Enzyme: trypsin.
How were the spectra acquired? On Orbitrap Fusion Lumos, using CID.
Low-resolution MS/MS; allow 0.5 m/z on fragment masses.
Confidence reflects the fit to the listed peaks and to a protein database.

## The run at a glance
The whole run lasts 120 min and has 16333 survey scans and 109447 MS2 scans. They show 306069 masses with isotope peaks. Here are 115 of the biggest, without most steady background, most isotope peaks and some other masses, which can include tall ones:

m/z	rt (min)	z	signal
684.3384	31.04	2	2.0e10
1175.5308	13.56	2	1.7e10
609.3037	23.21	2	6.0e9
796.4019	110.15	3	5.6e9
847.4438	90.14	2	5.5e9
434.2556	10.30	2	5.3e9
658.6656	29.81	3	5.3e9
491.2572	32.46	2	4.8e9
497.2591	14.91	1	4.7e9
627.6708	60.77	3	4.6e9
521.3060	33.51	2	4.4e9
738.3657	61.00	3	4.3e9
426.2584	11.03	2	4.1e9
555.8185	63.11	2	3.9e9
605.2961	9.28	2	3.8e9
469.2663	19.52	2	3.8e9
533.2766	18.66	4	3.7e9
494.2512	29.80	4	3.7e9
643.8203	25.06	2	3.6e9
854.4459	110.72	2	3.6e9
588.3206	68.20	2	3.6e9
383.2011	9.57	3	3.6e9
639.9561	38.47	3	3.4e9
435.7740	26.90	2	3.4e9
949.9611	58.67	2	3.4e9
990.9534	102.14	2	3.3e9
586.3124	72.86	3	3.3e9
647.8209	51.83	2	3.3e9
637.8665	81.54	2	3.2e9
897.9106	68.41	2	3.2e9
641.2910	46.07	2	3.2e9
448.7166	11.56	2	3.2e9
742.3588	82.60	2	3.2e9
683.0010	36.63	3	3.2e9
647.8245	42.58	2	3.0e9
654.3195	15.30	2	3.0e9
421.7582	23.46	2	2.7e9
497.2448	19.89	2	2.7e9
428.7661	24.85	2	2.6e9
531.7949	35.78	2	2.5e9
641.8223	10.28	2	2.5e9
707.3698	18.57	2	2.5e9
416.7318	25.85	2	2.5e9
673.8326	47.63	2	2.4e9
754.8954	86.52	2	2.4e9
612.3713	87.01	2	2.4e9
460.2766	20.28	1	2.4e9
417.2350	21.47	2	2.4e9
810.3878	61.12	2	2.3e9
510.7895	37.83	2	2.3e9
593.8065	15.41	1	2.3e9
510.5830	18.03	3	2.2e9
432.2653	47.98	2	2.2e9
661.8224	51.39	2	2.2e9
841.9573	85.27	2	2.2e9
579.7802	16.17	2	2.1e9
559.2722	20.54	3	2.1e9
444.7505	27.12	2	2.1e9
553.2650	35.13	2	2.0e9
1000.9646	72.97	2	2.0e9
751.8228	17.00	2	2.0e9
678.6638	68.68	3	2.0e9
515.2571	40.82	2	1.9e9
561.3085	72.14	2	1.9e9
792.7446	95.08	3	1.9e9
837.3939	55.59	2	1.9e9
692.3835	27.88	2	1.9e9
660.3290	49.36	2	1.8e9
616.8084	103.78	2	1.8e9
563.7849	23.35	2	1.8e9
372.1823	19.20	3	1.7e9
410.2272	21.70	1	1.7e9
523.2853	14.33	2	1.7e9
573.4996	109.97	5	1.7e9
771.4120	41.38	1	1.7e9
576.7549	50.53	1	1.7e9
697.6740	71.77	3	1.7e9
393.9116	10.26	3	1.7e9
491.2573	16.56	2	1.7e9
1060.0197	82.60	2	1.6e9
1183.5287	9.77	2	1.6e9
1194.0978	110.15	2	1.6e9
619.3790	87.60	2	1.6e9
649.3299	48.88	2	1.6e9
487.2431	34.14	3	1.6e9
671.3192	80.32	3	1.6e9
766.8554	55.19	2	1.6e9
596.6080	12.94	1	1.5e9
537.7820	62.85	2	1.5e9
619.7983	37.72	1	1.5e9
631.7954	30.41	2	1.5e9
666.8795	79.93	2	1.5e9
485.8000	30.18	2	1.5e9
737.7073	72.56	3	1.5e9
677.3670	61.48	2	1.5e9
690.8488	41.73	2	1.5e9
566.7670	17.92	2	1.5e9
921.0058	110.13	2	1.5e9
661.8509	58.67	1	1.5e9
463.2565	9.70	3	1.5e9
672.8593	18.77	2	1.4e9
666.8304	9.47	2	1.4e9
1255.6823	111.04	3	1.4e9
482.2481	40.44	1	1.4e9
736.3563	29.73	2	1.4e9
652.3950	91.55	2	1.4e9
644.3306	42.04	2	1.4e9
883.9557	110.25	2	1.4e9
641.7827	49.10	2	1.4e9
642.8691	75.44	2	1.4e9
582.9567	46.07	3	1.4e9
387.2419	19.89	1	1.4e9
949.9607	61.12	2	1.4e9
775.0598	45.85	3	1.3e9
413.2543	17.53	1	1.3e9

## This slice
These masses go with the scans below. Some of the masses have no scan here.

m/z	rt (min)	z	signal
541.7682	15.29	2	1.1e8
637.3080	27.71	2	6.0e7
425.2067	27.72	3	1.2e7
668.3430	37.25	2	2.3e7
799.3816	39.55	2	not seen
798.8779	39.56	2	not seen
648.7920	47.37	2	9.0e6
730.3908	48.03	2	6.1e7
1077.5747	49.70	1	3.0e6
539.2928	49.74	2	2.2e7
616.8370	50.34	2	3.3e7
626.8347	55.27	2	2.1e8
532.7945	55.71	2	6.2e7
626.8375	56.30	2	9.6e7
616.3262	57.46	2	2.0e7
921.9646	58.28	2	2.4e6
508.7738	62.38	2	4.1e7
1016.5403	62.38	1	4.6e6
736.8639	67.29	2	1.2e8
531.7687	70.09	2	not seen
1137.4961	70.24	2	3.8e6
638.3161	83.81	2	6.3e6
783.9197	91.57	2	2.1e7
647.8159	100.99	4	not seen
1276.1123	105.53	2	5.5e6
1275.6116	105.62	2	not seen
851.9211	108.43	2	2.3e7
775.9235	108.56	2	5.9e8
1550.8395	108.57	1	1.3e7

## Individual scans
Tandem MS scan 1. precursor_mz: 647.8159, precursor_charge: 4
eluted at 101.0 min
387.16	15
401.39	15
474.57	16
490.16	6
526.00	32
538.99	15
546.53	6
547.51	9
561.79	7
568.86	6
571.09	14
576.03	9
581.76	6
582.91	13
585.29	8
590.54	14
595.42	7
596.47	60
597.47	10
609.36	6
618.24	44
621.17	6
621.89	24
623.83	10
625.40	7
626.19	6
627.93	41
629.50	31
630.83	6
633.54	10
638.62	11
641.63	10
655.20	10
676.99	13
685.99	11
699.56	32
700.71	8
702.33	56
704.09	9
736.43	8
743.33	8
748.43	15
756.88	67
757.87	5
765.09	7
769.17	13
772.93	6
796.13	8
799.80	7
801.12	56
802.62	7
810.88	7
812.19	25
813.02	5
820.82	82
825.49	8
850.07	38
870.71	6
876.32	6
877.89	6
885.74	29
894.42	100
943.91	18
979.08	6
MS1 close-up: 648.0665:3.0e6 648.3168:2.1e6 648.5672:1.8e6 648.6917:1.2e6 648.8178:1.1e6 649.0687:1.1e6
Marked peaks: 582.91 y9^2+; 618.24 y10^2+ +A; 699.56 y11^2+ +Y; 756.88 y12^2+ +N; 820.82 y13^2+ +Q; 894.42 y14^2+ +F; 943.91 y15^2+ +V; 387.16 b3 +DRD; 571.09 b5 +IA; 702.33 b6 +M; 801.12 b7 +V; 401.39 b7^2+; 474.57 b8^2+ +F; 538.99 b9^2+ +Q; 769.17 b13^2+
Candidate: DRDIAMVFQNYALYPHMNVYK
Conf.: 99%

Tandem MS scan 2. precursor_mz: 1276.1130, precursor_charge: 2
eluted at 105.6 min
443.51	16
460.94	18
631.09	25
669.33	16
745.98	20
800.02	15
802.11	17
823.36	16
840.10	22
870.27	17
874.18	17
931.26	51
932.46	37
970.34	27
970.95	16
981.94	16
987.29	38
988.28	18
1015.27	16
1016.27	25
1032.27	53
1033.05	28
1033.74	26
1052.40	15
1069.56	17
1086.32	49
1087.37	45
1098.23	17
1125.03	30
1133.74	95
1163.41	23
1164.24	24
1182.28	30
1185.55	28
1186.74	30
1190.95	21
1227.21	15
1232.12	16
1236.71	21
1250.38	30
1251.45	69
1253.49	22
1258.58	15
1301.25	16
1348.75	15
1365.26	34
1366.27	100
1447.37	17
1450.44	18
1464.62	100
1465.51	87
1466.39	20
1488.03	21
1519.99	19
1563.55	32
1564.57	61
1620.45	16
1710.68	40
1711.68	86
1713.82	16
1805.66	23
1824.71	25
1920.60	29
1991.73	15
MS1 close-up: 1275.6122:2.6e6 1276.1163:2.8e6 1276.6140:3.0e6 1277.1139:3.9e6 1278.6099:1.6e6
Marked peaks: 460.94 y4; 631.09 y6 +AV; 745.98 y7 +D; 874.18 y8 +Q; 931.26 y9 +G; 1032.27 y10 +T; 1163.41 y11 +M; 1250.38 y12 +S; 1365.26 y13 +D; 1464.62 y14 +V; 1563.55 y15 +V; 1710.68 y16 +F; 1133.74 y21^2+; 1190.95 y22^2+ +N[+0.9840]; 1301.25 b12; 1620.45 b15 +SMT; 1805.66 b17 +GQ; 1920.60 b18 +D; 1991.73 b19 +A; 1015.27 y10-NH3; 823.36 b8-H2O; 970.34 b9-H2O; 1465.51 y14 13C
Candidate: AVN[+0.9840]PDETLFVVDSMTGQDAVNTAR
Conf.: 55%
Could also be: AVNPDETLFVVDSMTGQDAVNTAR as its M+1 isotope 30%
Deamidation and a 13C precursor both add about 1 Da.

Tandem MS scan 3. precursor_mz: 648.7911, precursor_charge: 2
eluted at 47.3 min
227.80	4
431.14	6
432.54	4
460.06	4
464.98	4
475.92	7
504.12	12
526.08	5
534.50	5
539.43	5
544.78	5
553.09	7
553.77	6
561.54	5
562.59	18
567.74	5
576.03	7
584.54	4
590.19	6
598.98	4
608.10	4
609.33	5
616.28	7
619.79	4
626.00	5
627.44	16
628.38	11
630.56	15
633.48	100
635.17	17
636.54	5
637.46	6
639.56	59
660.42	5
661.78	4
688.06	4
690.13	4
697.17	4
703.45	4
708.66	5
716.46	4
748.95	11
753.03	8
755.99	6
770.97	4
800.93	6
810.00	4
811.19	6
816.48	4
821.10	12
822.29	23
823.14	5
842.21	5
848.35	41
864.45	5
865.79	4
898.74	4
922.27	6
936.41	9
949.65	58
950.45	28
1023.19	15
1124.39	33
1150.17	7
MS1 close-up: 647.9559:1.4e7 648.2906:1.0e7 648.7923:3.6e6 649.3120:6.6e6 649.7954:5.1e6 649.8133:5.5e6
Marked peaks: 504.12 y4; 635.17 y5 +M; 821.10 y6 +W; 936.41 y7 +D; 1023.19 y8 +S; 1124.39 y9 +T; 562.59 y9^2+; 475.92 b5; 1150.17 b10; 639.56 p-H2O^2+
Candidate: TATSDWMDIEK
Conf.: 80%

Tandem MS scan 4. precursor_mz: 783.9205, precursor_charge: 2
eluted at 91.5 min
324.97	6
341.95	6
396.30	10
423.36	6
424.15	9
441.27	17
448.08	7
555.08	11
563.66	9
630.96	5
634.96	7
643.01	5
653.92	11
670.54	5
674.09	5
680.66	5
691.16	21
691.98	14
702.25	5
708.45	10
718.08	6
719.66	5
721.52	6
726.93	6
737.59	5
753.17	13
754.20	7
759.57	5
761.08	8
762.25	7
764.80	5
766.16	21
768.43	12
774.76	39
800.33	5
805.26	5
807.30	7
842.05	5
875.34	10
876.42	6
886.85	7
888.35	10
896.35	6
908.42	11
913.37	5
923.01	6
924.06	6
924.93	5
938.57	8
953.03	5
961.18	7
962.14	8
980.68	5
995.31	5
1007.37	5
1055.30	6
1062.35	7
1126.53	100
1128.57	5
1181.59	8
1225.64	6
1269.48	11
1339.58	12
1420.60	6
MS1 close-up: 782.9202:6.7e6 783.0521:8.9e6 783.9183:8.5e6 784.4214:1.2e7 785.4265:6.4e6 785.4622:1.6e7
Marked peaks: 555.08 y4; 753.17 y6 +VV; 1126.53 y9 +PYI; 563.66 y9^2+; 1225.64 y10 +V; 1339.58 y11 +N; 341.95 b3 +QVN; 441.27 b4 +V; 913.37 b8; 1420.60 b12; 324.97 b3-NH3; 424.15 b4-NH3; 896.35 b8-NH3; 995.31 b9-NH3; 774.76 p-H2O^2+; 754.20 y6 13C
Candidate: QVNVPYIVVFM[+15.9949]NK
Conf.: 99%

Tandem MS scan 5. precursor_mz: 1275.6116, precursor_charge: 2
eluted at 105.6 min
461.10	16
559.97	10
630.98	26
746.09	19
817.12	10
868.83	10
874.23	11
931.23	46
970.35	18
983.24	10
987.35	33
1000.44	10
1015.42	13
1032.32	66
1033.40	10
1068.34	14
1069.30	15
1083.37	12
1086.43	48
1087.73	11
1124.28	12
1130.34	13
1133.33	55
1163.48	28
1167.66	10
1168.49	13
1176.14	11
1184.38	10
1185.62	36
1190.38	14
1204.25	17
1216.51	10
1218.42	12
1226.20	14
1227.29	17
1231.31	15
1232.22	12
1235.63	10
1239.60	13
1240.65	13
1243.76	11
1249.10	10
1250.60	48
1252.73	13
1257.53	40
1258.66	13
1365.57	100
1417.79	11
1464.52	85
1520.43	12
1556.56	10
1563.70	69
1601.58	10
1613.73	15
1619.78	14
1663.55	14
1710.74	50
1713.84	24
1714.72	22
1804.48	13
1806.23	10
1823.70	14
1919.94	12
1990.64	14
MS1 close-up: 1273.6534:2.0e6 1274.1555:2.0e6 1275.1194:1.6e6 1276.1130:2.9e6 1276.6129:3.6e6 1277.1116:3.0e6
Marked peaks: 461.10 y4; 559.97 y5 +V; 746.09 y7 +DA; 874.23 y8 +Q; 931.23 y9 +G; 1032.32 y10 +T; 1163.48 y11 +M; 1250.60 y12 +S; 1365.57 y13 +D; 1464.52 y14 +V; 1563.70 y15 +V; 1710.74 y16 +F; 1823.70 y17 +L; 1133.33 y21^2+; 1190.38 y22^2+ +N; 987.35 b9; 1086.43 b10 +V; 1185.62 b11 +V; 1619.78 b15; 1919.94 b18 +GQD; 1990.64 b19 +A; 1015.42 y10-NH3; 970.35 b9-NH3; 1068.34 b10-H2O; 1069.30 b10-NH3; 1167.66 b11-H2O; 1168.49 b11-NH3; 1601.58 b15-H2O; 1033.40 y10 13C
Candidate: AVNPDETLFVVDSMTGQDAVNTAR
Conf.: 99%

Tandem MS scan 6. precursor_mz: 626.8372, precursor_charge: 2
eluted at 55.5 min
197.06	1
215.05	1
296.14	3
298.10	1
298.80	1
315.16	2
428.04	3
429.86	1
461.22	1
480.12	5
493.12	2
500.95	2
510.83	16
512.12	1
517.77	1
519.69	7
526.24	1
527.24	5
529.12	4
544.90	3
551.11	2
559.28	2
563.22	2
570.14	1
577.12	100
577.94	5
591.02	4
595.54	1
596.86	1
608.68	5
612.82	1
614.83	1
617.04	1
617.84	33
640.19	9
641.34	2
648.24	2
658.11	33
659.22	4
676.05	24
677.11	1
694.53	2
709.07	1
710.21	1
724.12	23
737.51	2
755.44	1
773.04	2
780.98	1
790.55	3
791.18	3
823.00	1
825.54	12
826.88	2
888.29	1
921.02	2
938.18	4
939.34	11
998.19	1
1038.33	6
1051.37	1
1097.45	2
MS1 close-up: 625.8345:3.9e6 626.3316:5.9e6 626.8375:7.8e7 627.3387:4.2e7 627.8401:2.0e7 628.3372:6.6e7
Marked peaks: 480.12 y4; 577.12 y5 +P; 724.12 y6 +F; 939.34 y8 +NT; 1038.33 y9 +V; 519.69 y9^2+; 428.04 b4; 529.12 b5 +T; 676.05 b6 +F; 1097.45 b10; 510.83 y9-H2O^2+; 296.14 b3-H2O; 658.11 b6-H2O; 617.84 p-H2O^2+; 577.94 y5 13C; 677.11 b6 13C
Candidate: ITVNTFPPQVH
Conf.: 99%

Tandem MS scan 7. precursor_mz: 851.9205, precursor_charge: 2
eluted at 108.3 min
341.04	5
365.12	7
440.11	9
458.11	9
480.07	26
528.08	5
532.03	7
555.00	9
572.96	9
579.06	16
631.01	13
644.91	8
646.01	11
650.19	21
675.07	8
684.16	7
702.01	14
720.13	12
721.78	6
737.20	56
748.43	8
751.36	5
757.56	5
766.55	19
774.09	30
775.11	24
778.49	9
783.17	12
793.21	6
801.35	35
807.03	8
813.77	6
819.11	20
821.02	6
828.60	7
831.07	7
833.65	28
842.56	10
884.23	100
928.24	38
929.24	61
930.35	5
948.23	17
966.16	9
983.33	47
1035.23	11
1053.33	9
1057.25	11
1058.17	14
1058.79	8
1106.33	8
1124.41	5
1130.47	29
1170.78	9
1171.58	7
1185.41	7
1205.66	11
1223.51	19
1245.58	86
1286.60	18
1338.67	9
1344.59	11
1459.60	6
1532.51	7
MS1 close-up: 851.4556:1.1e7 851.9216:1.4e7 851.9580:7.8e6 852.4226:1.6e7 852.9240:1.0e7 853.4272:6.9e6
Marked peaks: 365.12 y3 +MSK; 480.07 y4 +D; 579.06 y5 +V; 650.19 y6 +A; 737.20 y7 +S; 884.23 y8 +F; 983.33 y9 +V; 1130.47 y10 +F; 1245.58 y11 +D; 1344.59 y12 +V; 1532.51 y14 +ST; 458.11 b5; 572.96 b6 +D; 720.13 b7 +F; 819.11 b8 +V; 966.16 b9 +F; 1053.33 b10 +S; 1124.41 b11 +A; 1223.51 b12 +V; 1338.67 b13 +D; 793.21 y15-H2O^2+; 341.04 b4-H2O; 440.11 b5-H2O; 555.00 b6-H2O; 801.35 b8-H2O; 948.23 b9-H2O; 1106.33 b11-H2O; 842.56 p-H2O^2+
Candidate: VASTVDFVFSAVDMSK
Conf.: 99%

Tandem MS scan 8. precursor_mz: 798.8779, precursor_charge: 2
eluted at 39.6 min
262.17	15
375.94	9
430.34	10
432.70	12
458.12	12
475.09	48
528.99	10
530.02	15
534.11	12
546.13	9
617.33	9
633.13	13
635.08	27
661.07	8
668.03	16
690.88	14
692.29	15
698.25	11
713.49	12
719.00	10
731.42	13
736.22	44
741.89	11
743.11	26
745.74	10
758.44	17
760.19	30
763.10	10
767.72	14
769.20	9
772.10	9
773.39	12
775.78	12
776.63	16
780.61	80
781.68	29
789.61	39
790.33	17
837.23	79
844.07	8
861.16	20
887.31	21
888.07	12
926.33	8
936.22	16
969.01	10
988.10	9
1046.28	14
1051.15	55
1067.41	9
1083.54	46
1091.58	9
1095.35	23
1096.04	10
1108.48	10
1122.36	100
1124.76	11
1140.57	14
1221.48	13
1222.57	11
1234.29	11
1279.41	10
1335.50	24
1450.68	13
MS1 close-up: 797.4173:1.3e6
Marked peaks: 534.11 y5; 635.08 y6 +T; 736.22 y7 +T; 837.23 y8 +T; 936.22 y9 +V; 1051.15 y10 +D; 1122.36 y11 +A; 1221.48 y12 +V; 1335.50 y13 +N; 741.89 y14^2+ +F; 375.94 b3 +NFN; 475.09 b4 +V; 546.13 b5 +A; 661.07 b6 +D; 760.19 b7 +V; 861.16 b8 +T; 1279.41 b12; 458.12 b4-NH3; 528.99 b5-NH3; 743.11 b7-NH3; 1046.28 b10-NH3; 633.13 a6; 789.61 p-H2O^2+; 1222.57 y12 13C
Candidate: NFNVADVTTTTDGNK
Conf.: 99%

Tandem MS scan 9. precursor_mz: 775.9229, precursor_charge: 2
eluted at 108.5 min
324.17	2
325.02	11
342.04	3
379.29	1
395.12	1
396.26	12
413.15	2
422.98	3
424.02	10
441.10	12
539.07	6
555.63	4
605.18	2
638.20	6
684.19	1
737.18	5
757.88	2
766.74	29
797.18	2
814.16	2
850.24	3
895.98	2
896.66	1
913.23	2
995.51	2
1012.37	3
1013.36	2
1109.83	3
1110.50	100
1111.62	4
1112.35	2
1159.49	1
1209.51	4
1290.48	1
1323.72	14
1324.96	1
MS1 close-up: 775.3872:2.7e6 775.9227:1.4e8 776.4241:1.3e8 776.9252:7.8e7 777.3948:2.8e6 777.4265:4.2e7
Against scan 4, the neutral mass is about 16.00 Da lighter. The peaks in common include scan 4's b3, b4 and b8. Shifted by that mass, divided by the ion's charge: that scan's y4 to 539.07, y6 to 737.18, y9 to 1110.50, y9^2+ to 555.63, y10 to 1209.51.
Marked peaks: 539.07 y4; 638.20 y5 +V; 737.18 y6 +V; 850.24 y7 +I; 1110.50 y9 +PY; 555.63 y9^2+; 1209.51 y10 +V; 1323.72 y11 +N; 342.04 b3 +QVN; 441.10 b4 +V; 913.23 b8; 1012.37 b9 +V; 1159.49 b10 +F; 325.02 b3-NH3; 422.98 b4-H2O; 424.02 b4-NH3; 684.19 b6-NH3; 766.74 p-H2O^2+; 1111.62 y9 13C
Candidate: QVNVPYIVVFMNK
Conf.: 99%

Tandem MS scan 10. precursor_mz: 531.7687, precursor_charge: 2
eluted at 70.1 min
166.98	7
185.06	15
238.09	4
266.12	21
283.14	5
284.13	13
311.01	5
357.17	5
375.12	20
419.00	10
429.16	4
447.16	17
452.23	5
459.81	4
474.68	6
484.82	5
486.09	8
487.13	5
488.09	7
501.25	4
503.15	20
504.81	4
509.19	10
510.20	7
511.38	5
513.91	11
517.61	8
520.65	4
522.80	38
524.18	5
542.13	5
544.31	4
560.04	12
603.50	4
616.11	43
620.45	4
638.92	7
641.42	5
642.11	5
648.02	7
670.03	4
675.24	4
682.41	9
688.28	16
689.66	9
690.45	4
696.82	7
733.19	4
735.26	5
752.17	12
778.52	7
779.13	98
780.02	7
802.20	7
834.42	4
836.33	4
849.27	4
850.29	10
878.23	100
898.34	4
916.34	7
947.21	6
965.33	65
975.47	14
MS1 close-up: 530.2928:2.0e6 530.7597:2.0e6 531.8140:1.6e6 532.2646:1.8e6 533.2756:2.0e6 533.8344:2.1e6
Marked peaks: 375.12 y2 +C[+125.0477]K; 503.15 y3 +Q; 616.11 y4 +L; 779.13 y5 +Y; 878.23 y6 +V; 965.33 y7 +S; 185.06 b2 +PS; 284.13 b3 +V; 447.16 b4 +Y; 688.28 b6 +LQ; 916.34 b7 +C[+125.0477]; 357.17 y2-H2O; 486.09 y3-NH3; 166.98 b2-H2O; 266.12 b3-H2O; 429.16 b4-H2O; 542.13 b5-H2O; 898.34 b7-H2O; 522.80 p-H2O^2+; 780.02 y5 13C
Candidate: PSVYLQC[+125.0477]K
Conf.: 99%

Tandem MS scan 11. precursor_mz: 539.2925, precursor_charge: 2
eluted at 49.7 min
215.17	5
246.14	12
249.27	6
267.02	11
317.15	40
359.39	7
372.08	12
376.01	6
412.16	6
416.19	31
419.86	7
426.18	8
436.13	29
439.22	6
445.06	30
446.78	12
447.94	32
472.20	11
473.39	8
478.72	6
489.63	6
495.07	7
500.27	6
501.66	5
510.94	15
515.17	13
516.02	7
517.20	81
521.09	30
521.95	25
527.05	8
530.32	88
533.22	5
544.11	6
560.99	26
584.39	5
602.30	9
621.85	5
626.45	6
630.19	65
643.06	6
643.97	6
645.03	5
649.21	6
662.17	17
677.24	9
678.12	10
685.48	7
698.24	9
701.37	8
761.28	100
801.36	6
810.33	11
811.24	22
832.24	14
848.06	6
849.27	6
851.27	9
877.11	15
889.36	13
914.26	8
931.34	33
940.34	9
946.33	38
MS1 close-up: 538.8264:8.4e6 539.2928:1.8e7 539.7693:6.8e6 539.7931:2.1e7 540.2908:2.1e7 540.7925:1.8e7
Marked peaks: 246.14 y2 +VK; 416.19 y4 +GL; 517.20 y5 +T; 630.19 y6 +I; 761.28 y7 +M; 889.36 y8 +Q; 445.06 y8^2+; 946.33 y9 +G; 317.15 b3 +MGQ; 447.94 b4 +M; 560.99 b5 +I; 662.17 b6 +T; 832.24 b8 +GL; 931.34 b9 +V; 436.13 y8-H2O^2+; 544.11 b5-NH3; 914.26 b9-NH3; 530.32 p-H2O^2+
Candidate: MGQMITGLVK
Conf.: 99%

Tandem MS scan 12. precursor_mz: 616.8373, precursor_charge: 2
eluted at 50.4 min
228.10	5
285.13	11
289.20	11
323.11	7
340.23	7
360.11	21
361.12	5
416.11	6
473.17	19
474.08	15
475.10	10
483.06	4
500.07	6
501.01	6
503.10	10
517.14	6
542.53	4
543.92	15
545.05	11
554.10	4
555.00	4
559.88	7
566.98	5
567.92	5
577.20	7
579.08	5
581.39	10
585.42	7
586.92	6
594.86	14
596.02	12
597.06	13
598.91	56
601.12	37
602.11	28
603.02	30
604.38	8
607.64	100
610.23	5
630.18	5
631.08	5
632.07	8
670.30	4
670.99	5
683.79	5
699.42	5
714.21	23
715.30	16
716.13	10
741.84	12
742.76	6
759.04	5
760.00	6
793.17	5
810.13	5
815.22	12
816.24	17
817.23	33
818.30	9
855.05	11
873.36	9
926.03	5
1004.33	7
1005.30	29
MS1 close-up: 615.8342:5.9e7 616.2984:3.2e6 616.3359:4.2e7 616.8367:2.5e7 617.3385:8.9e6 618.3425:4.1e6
Marked peaks: 289.20 y2 +NR; 360.11 y3 +A; 473.17 y4 +L; 543.92 y5 +A; 601.12 y6 +G; 714.21 y7 +I; 815.22 y8 +T; 228.10 b2 +LN; 285.13 b3 +G; 416.11 b4 +M; 517.14 b5 +T; 630.18 b6 +I; 500.07 b5-NH3; 670.30 b7-NH3; 607.64 p-NH3^2+; 361.12 y3 13C
Candidate: LNGMTIGALANR as its M+2 isotope
Conf.: 99%

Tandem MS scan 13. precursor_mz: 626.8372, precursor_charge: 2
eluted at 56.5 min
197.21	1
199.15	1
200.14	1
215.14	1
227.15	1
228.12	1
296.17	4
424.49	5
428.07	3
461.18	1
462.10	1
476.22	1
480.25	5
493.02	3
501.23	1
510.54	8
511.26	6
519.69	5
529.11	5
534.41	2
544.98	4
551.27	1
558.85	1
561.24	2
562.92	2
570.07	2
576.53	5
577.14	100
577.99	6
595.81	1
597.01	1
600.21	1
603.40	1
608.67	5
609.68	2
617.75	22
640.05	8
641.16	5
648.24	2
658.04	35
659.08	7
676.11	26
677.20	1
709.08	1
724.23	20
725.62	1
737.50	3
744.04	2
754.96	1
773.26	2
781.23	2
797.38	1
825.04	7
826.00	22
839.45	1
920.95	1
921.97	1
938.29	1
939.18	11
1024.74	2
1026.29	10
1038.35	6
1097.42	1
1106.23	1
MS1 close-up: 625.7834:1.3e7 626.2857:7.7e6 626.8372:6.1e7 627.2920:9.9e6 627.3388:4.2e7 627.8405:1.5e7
The same precursor as scan 6. Recurring here: scan 6's b5, b6, y4, y5, y6, y8, y9 and y9^2+.
Marked peaks: 480.25 y4; 577.14 y5 +P; 724.23 y6 +F; 939.18 y8 +NT; 1038.35 y9 +V; 519.69 y9^2+; 570.07 y10^2+ +T; 428.07 b4; 529.11 b5 +T; 676.11 b6 +F; 296.17 b3-H2O; 658.04 b6-H2O; 648.24 a6; 617.75 p-H2O^2+; 577.99 y5 13C; 677.20 b6 13C
Candidate: ITVNTFPPQVH
Conf.: 99%

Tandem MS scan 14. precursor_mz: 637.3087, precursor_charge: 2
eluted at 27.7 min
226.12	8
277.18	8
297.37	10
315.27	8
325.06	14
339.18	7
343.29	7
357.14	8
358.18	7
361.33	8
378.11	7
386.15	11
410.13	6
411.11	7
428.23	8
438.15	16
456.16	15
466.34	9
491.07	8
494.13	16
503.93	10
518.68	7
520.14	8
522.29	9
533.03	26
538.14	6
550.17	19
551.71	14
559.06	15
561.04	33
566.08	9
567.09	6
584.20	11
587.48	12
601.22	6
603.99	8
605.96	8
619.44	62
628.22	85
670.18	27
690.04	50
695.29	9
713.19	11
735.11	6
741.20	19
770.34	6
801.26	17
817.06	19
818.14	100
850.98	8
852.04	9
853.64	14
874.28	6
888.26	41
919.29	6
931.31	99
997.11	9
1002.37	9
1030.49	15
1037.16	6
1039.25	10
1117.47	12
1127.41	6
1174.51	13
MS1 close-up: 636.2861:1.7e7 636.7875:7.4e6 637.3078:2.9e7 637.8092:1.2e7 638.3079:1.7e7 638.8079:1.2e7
Marked peaks: 503.93 y3 +C[+125.0477]EK; 561.04 y4 +G; 690.04 y5 +E; 818.14 y6 +Q; 931.31 y7 +L; 466.34 y7^2+; 1030.49 y8 +V; 1117.47 y9 +S; 559.06 y9^2+; 1174.51 y10 +G; 343.29 b4; 456.16 b5 +L; 584.20 b6 +Q; 713.19 b7 +E; 770.34 b8 +G; 1127.41 b10 +C[+125.0477]E; 801.26 y6-NH3; 226.12 b3-H2O; 325.06 b4-H2O; 438.15 b5-H2O; 566.08 b6-H2O; 695.29 b7-H2O; 315.27 a4; 428.23 a5; 628.22 p-H2O^2+
Candidate: VGSVLQEGC[+125.0477]EK
Conf.: 99%

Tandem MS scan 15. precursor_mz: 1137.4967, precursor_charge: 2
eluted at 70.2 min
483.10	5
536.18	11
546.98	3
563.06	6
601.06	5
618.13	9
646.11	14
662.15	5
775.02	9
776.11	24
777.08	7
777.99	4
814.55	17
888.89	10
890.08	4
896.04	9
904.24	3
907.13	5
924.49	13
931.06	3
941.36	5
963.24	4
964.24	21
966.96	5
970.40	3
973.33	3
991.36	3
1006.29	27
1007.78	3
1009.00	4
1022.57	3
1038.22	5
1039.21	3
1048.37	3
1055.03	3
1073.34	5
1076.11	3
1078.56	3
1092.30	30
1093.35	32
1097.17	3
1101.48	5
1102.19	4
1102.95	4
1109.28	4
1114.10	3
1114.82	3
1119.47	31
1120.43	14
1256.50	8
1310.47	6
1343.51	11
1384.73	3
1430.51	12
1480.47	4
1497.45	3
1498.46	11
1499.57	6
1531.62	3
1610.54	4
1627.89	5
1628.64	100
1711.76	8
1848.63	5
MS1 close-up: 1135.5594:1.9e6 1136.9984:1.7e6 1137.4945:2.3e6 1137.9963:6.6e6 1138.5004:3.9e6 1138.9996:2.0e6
Marked peaks: 563.06 y4; 662.15 y5 +V; 776.11 y6 +N; 907.13 y7 +M; 964.24 y8 +G; 1093.35 y9 +E; 1256.50 y10 +Y; 1343.51 y11 +S; 1430.51 y12 +S; 1531.62 y13 +T; 1628.64 y14 +P; 814.55 y14^2+; 896.04 y15^2+ +Y; 1848.63 y16 +G; 1006.29 y17^2+ +Y; 483.10 b4; 646.11 b5 +Y; 1310.47 b11; 1498.46 b13 +GM; 1711.76 b15 +NV; 1610.54 y14-H2O; 1480.47 b13-H2O; 618.13 a5; 777.08 y6 13C; 1499.57 b13 13C
Candidate: VYYGYPTSSYEGMNVEQMR
Conf.: 99%

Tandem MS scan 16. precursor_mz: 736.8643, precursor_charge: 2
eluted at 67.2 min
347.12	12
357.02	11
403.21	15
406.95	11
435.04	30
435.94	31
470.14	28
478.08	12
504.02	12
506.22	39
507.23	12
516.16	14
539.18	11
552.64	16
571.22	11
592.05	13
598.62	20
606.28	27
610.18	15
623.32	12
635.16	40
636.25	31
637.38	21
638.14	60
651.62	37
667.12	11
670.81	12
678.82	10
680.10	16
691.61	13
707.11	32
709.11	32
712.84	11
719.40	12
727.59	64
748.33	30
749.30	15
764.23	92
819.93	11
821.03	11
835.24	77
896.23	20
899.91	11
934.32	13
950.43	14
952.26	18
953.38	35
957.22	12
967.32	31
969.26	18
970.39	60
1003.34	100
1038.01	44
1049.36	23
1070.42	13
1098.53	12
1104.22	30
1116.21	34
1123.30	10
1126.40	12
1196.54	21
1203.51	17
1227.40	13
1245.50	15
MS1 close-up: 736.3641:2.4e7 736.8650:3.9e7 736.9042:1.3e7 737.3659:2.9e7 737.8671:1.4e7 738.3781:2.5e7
Marked peaks: 347.12 y3 +TAR; 478.08 y4 +M; 606.28 y5 +Q; 707.11 y6 +T; 764.23 y7 +G; 835.24 y8 +A; 934.32 y9 +V; 1049.36 y10 +D; 1196.54 y11 +F; 598.62 y11^2+; 539.18 b4; 638.14 b5 +V; 709.11 b6 +A; 1126.40 b10; 1227.40 b11 +T; 748.33 b7-H2O; 610.18 a5; 727.59 p-H2O^2+; 749.30 b7-H2O 13C
Candidate: LYFDVAGTQMTAR
Conf.: 99%

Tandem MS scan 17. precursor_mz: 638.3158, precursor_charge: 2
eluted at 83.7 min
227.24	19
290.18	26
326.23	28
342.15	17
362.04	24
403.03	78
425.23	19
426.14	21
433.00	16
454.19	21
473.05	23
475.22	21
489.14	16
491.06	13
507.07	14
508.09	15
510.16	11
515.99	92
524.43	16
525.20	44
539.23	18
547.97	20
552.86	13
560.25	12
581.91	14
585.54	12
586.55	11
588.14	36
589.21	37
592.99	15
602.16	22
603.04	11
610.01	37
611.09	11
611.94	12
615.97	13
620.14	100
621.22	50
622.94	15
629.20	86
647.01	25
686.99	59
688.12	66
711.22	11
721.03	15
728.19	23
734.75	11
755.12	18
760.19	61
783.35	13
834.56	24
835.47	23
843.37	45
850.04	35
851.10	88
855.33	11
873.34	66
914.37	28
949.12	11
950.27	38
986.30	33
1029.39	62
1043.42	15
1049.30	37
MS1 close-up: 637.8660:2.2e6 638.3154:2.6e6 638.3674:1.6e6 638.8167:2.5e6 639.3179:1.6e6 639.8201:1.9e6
Marked peaks: 403.03 y3 +LDR; 728.19 y6 +VLI; 843.37 y7 +D; 914.37 y8 +A; 1029.39 y9 +D; 362.04 b3 +DMD; 433.00 b4 +A; 547.97 b5 +D; 647.01 b6 +V; 760.19 b7 +L; 873.34 b8 +I; 986.30 b9 +L; 855.33 b8-H2O
Candidate: DMDADVLILDR
Conf.: 99%

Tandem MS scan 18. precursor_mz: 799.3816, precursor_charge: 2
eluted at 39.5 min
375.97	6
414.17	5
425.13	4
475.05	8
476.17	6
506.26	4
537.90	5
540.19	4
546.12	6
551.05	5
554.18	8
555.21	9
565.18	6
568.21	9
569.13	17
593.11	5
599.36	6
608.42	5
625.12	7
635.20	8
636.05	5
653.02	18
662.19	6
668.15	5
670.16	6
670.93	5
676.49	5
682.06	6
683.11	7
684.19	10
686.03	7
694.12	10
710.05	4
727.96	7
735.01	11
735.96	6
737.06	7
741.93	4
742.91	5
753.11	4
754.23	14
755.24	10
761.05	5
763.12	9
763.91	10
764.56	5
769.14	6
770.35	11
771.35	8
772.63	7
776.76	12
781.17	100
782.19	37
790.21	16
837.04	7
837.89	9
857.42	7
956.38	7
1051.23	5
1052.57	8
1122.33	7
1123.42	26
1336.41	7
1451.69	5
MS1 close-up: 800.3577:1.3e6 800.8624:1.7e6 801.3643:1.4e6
Marked peaks: 635.20 y6; 1122.33 y11; 741.93 y14^2+ +FNV; 375.97 b3 +NFN; 475.05 b4 +V; 546.12 b5 +A; 1336.41 b13
Candidate: NFNVADVTTTTDGNK as its M+1 isotope
Conf.: 65%

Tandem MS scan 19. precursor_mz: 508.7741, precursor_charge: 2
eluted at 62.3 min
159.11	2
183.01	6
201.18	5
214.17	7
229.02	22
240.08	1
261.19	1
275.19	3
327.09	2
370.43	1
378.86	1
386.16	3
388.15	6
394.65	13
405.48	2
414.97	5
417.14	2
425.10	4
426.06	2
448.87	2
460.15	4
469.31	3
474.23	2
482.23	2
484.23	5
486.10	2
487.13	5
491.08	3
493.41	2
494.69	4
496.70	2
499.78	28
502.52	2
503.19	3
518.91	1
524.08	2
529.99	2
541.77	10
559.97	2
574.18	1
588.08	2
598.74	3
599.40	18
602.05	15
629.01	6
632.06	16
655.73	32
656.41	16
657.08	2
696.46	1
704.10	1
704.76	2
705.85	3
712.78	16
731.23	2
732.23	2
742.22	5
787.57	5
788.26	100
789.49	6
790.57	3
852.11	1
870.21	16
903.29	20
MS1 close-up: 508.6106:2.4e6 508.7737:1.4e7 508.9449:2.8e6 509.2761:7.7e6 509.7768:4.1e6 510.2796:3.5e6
Marked peaks: 275.19 y2 +QK; 388.15 y3 +L; 487.13 y4 +V; 602.05 y5 +D; 788.26 y6 +W; 394.65 y6^2+; 903.29 y7 +D; 229.02 b2 +ID; 414.97 b3 +W; 529.99 b4 +D; 629.01 b5 +V; 742.22 b6 +L; 870.21 b7 +Q; 499.78 p-H2O^2+
Candidate: IDWDVLQK
Conf.: 99%

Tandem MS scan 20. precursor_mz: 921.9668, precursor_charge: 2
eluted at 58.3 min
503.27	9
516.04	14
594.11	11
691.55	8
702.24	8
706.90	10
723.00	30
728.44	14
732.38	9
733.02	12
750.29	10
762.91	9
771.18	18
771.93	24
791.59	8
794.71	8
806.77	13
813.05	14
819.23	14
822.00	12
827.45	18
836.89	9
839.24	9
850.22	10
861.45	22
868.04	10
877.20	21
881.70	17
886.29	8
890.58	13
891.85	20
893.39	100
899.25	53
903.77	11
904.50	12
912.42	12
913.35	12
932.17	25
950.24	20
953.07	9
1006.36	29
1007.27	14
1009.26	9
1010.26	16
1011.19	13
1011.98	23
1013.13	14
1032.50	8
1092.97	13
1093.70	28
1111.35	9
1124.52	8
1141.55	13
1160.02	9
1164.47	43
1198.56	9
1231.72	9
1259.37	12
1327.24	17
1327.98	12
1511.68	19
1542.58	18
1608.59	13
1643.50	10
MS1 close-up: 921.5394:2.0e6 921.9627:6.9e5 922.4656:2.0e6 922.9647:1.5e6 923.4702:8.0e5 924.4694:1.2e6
Marked peaks: 594.11 y5; 723.00 y6 +E; 893.39 y8 +GI; 1006.36 y9 +I; 1164.47 y11 +AS; 728.44 y13^2+ +QY; 1542.58 y14 +S; 771.93 y14^2+; 1643.50 y15 +T; 886.29 y16^2+ +Q; 516.04 b5; 750.29 b7 +YA; 950.24 b9 +SI; 1511.68 b14; 733.02 b7-NH3; 932.17 b9-H2O; 819.23 b8-H2O or y7-NH3
Candidate: AQTSQYASIGIEYVGQK
Conf.: 99%

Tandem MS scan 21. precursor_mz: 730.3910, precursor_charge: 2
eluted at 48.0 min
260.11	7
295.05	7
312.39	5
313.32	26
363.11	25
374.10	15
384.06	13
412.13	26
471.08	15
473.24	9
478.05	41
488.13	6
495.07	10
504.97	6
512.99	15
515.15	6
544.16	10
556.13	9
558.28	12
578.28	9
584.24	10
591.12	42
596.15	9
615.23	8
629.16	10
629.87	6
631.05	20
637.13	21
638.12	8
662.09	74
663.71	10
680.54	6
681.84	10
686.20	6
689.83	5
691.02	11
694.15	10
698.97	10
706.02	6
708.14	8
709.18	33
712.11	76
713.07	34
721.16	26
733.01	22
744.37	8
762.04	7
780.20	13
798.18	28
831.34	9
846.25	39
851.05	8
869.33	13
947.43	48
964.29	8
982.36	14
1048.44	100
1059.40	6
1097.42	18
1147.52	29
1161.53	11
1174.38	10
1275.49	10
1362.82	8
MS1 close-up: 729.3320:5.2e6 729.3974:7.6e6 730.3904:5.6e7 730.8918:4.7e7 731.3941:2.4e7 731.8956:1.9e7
Marked peaks: 260.11 y2 +IK; 374.10 y3 +N; 473.24 y4 +V; 544.16 y5 +A; 744.37 y7 +LS; 831.34 y8 +S; 1059.40 y10 +NN; 1174.38 y11 +D; 515.15 b5; 629.16 b6 +N
Candidate: VSVDNNSLSAVNIK
Conf.: 90%
Could also be: PSQVTTLAALDSTR 5%
More than one sequence is compatible with the scan.

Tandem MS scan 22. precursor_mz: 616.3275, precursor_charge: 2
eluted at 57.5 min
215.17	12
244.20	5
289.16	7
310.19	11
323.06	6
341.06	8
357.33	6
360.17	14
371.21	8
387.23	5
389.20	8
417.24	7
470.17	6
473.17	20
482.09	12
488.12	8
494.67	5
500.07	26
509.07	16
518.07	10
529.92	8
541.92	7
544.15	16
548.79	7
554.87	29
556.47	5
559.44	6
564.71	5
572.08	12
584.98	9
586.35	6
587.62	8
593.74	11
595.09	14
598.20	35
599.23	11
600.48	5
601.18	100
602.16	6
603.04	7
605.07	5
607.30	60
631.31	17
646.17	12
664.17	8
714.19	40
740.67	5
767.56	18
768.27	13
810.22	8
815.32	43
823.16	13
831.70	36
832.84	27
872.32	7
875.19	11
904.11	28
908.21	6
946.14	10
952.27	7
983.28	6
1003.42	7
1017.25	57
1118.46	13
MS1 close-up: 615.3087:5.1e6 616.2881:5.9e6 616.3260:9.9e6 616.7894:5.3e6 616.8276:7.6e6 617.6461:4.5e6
Marked peaks: 289.16 y2 +NR; 360.17 y3 +A; 473.17 y4 +L; 544.15 y5 +A; 601.18 y6 +G; 714.19 y7 +I; 815.32 y8 +T; 1003.42 y10 +GM; 1118.46 y11 +N[+0.9840]; 417.24 b4; 518.07 b5 +T; 631.31 b6 +I; 872.32 b9 +GAL; 500.07 b5-H2O; 389.20 a4; 607.30 p-H2O^2+; 602.16 y6 13C
Candidate: LN[+0.9840]GMTIGALANR
Conf.: 98%

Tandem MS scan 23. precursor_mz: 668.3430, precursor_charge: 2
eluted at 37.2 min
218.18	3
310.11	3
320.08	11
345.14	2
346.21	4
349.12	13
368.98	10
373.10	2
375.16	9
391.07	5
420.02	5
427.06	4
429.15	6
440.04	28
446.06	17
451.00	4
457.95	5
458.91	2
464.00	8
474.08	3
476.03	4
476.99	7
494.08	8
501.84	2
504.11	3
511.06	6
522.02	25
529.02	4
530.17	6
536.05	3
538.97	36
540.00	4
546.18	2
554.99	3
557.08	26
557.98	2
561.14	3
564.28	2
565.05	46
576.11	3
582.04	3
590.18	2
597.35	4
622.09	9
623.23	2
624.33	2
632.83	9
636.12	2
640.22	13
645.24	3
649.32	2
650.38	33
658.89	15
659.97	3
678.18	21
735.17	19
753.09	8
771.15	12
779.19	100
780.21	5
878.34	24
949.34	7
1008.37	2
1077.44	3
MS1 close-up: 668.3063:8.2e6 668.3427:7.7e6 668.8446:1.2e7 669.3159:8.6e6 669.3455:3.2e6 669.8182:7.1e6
Marked peaks: 310.11 y2 +YK; 565.05 y5 +PSA; 678.18 y6 +L; 779.19 y7 +T; 878.34 y8 +V; 949.34 y9 +A; 1077.44 y10 +Q; 457.95 b4; 557.08 b5 +V; 771.15 b7 +TL; 451.00 y4-NH3; 368.98 b3-H2O; 440.04 b4-H2O; 640.22 b6-H2O; 1008.37 b10-H2O; 529.02 a5; 538.97 b5-H2O or y10^2+; 557.98 b5 13C; 780.21 y7 13C
Candidate: EEQAVTLPSAYK
Conf.: 99%

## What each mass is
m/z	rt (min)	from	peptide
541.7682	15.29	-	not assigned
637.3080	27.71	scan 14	VGSVLQEGC[+125.0477]EK
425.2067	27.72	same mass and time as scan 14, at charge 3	VGSVLQEGC[+125.0477]EK
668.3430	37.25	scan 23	EEQAVTLPSAYK
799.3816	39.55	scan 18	NFNVADVTTTTDGNK as its M+1 isotope (uncertain)
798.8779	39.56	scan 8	NFNVADVTTTTDGNK
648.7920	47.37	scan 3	TATSDWMDIEK (uncertain)
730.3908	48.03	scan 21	VSVDNNSLSAVNIK
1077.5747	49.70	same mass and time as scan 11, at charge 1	MGQMITGLVK
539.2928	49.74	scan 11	MGQMITGLVK
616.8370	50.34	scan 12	LNGMTIGALANR as its M+2 isotope
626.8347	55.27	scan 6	ITVNTFPPQVH
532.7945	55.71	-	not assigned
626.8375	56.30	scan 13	ITVNTFPPQVH
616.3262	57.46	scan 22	LN[+0.9840]GMTIGALANR
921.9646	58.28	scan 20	AQTSQYASIGIEYVGQK
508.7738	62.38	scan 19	IDWDVLQK
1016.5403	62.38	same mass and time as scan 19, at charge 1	IDWDVLQK
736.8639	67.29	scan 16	LYFDVAGTQMTAR
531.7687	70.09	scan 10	PSVYLQC[+125.0477]K
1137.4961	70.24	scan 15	VYYGYPTSSYEGMNVEQMR
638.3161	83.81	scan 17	DMDADVLILDR
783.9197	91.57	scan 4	QVNVPYIVVFM[+15.9949]NK
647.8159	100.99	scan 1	DRDIAMVFQNYALYPHMNVYK
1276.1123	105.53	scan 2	AVN[+0.9840]PDETLFVVDSMTGQDAVNTAR (uncertain)
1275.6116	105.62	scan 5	AVNPDETLFVVDSMTGQDAVNTAR
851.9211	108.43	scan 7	VASTVDFVFSAVDMSK
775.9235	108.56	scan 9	QVNVPYIVVFMNK
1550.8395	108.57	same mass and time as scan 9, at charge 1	QVNVPYIVVFMNK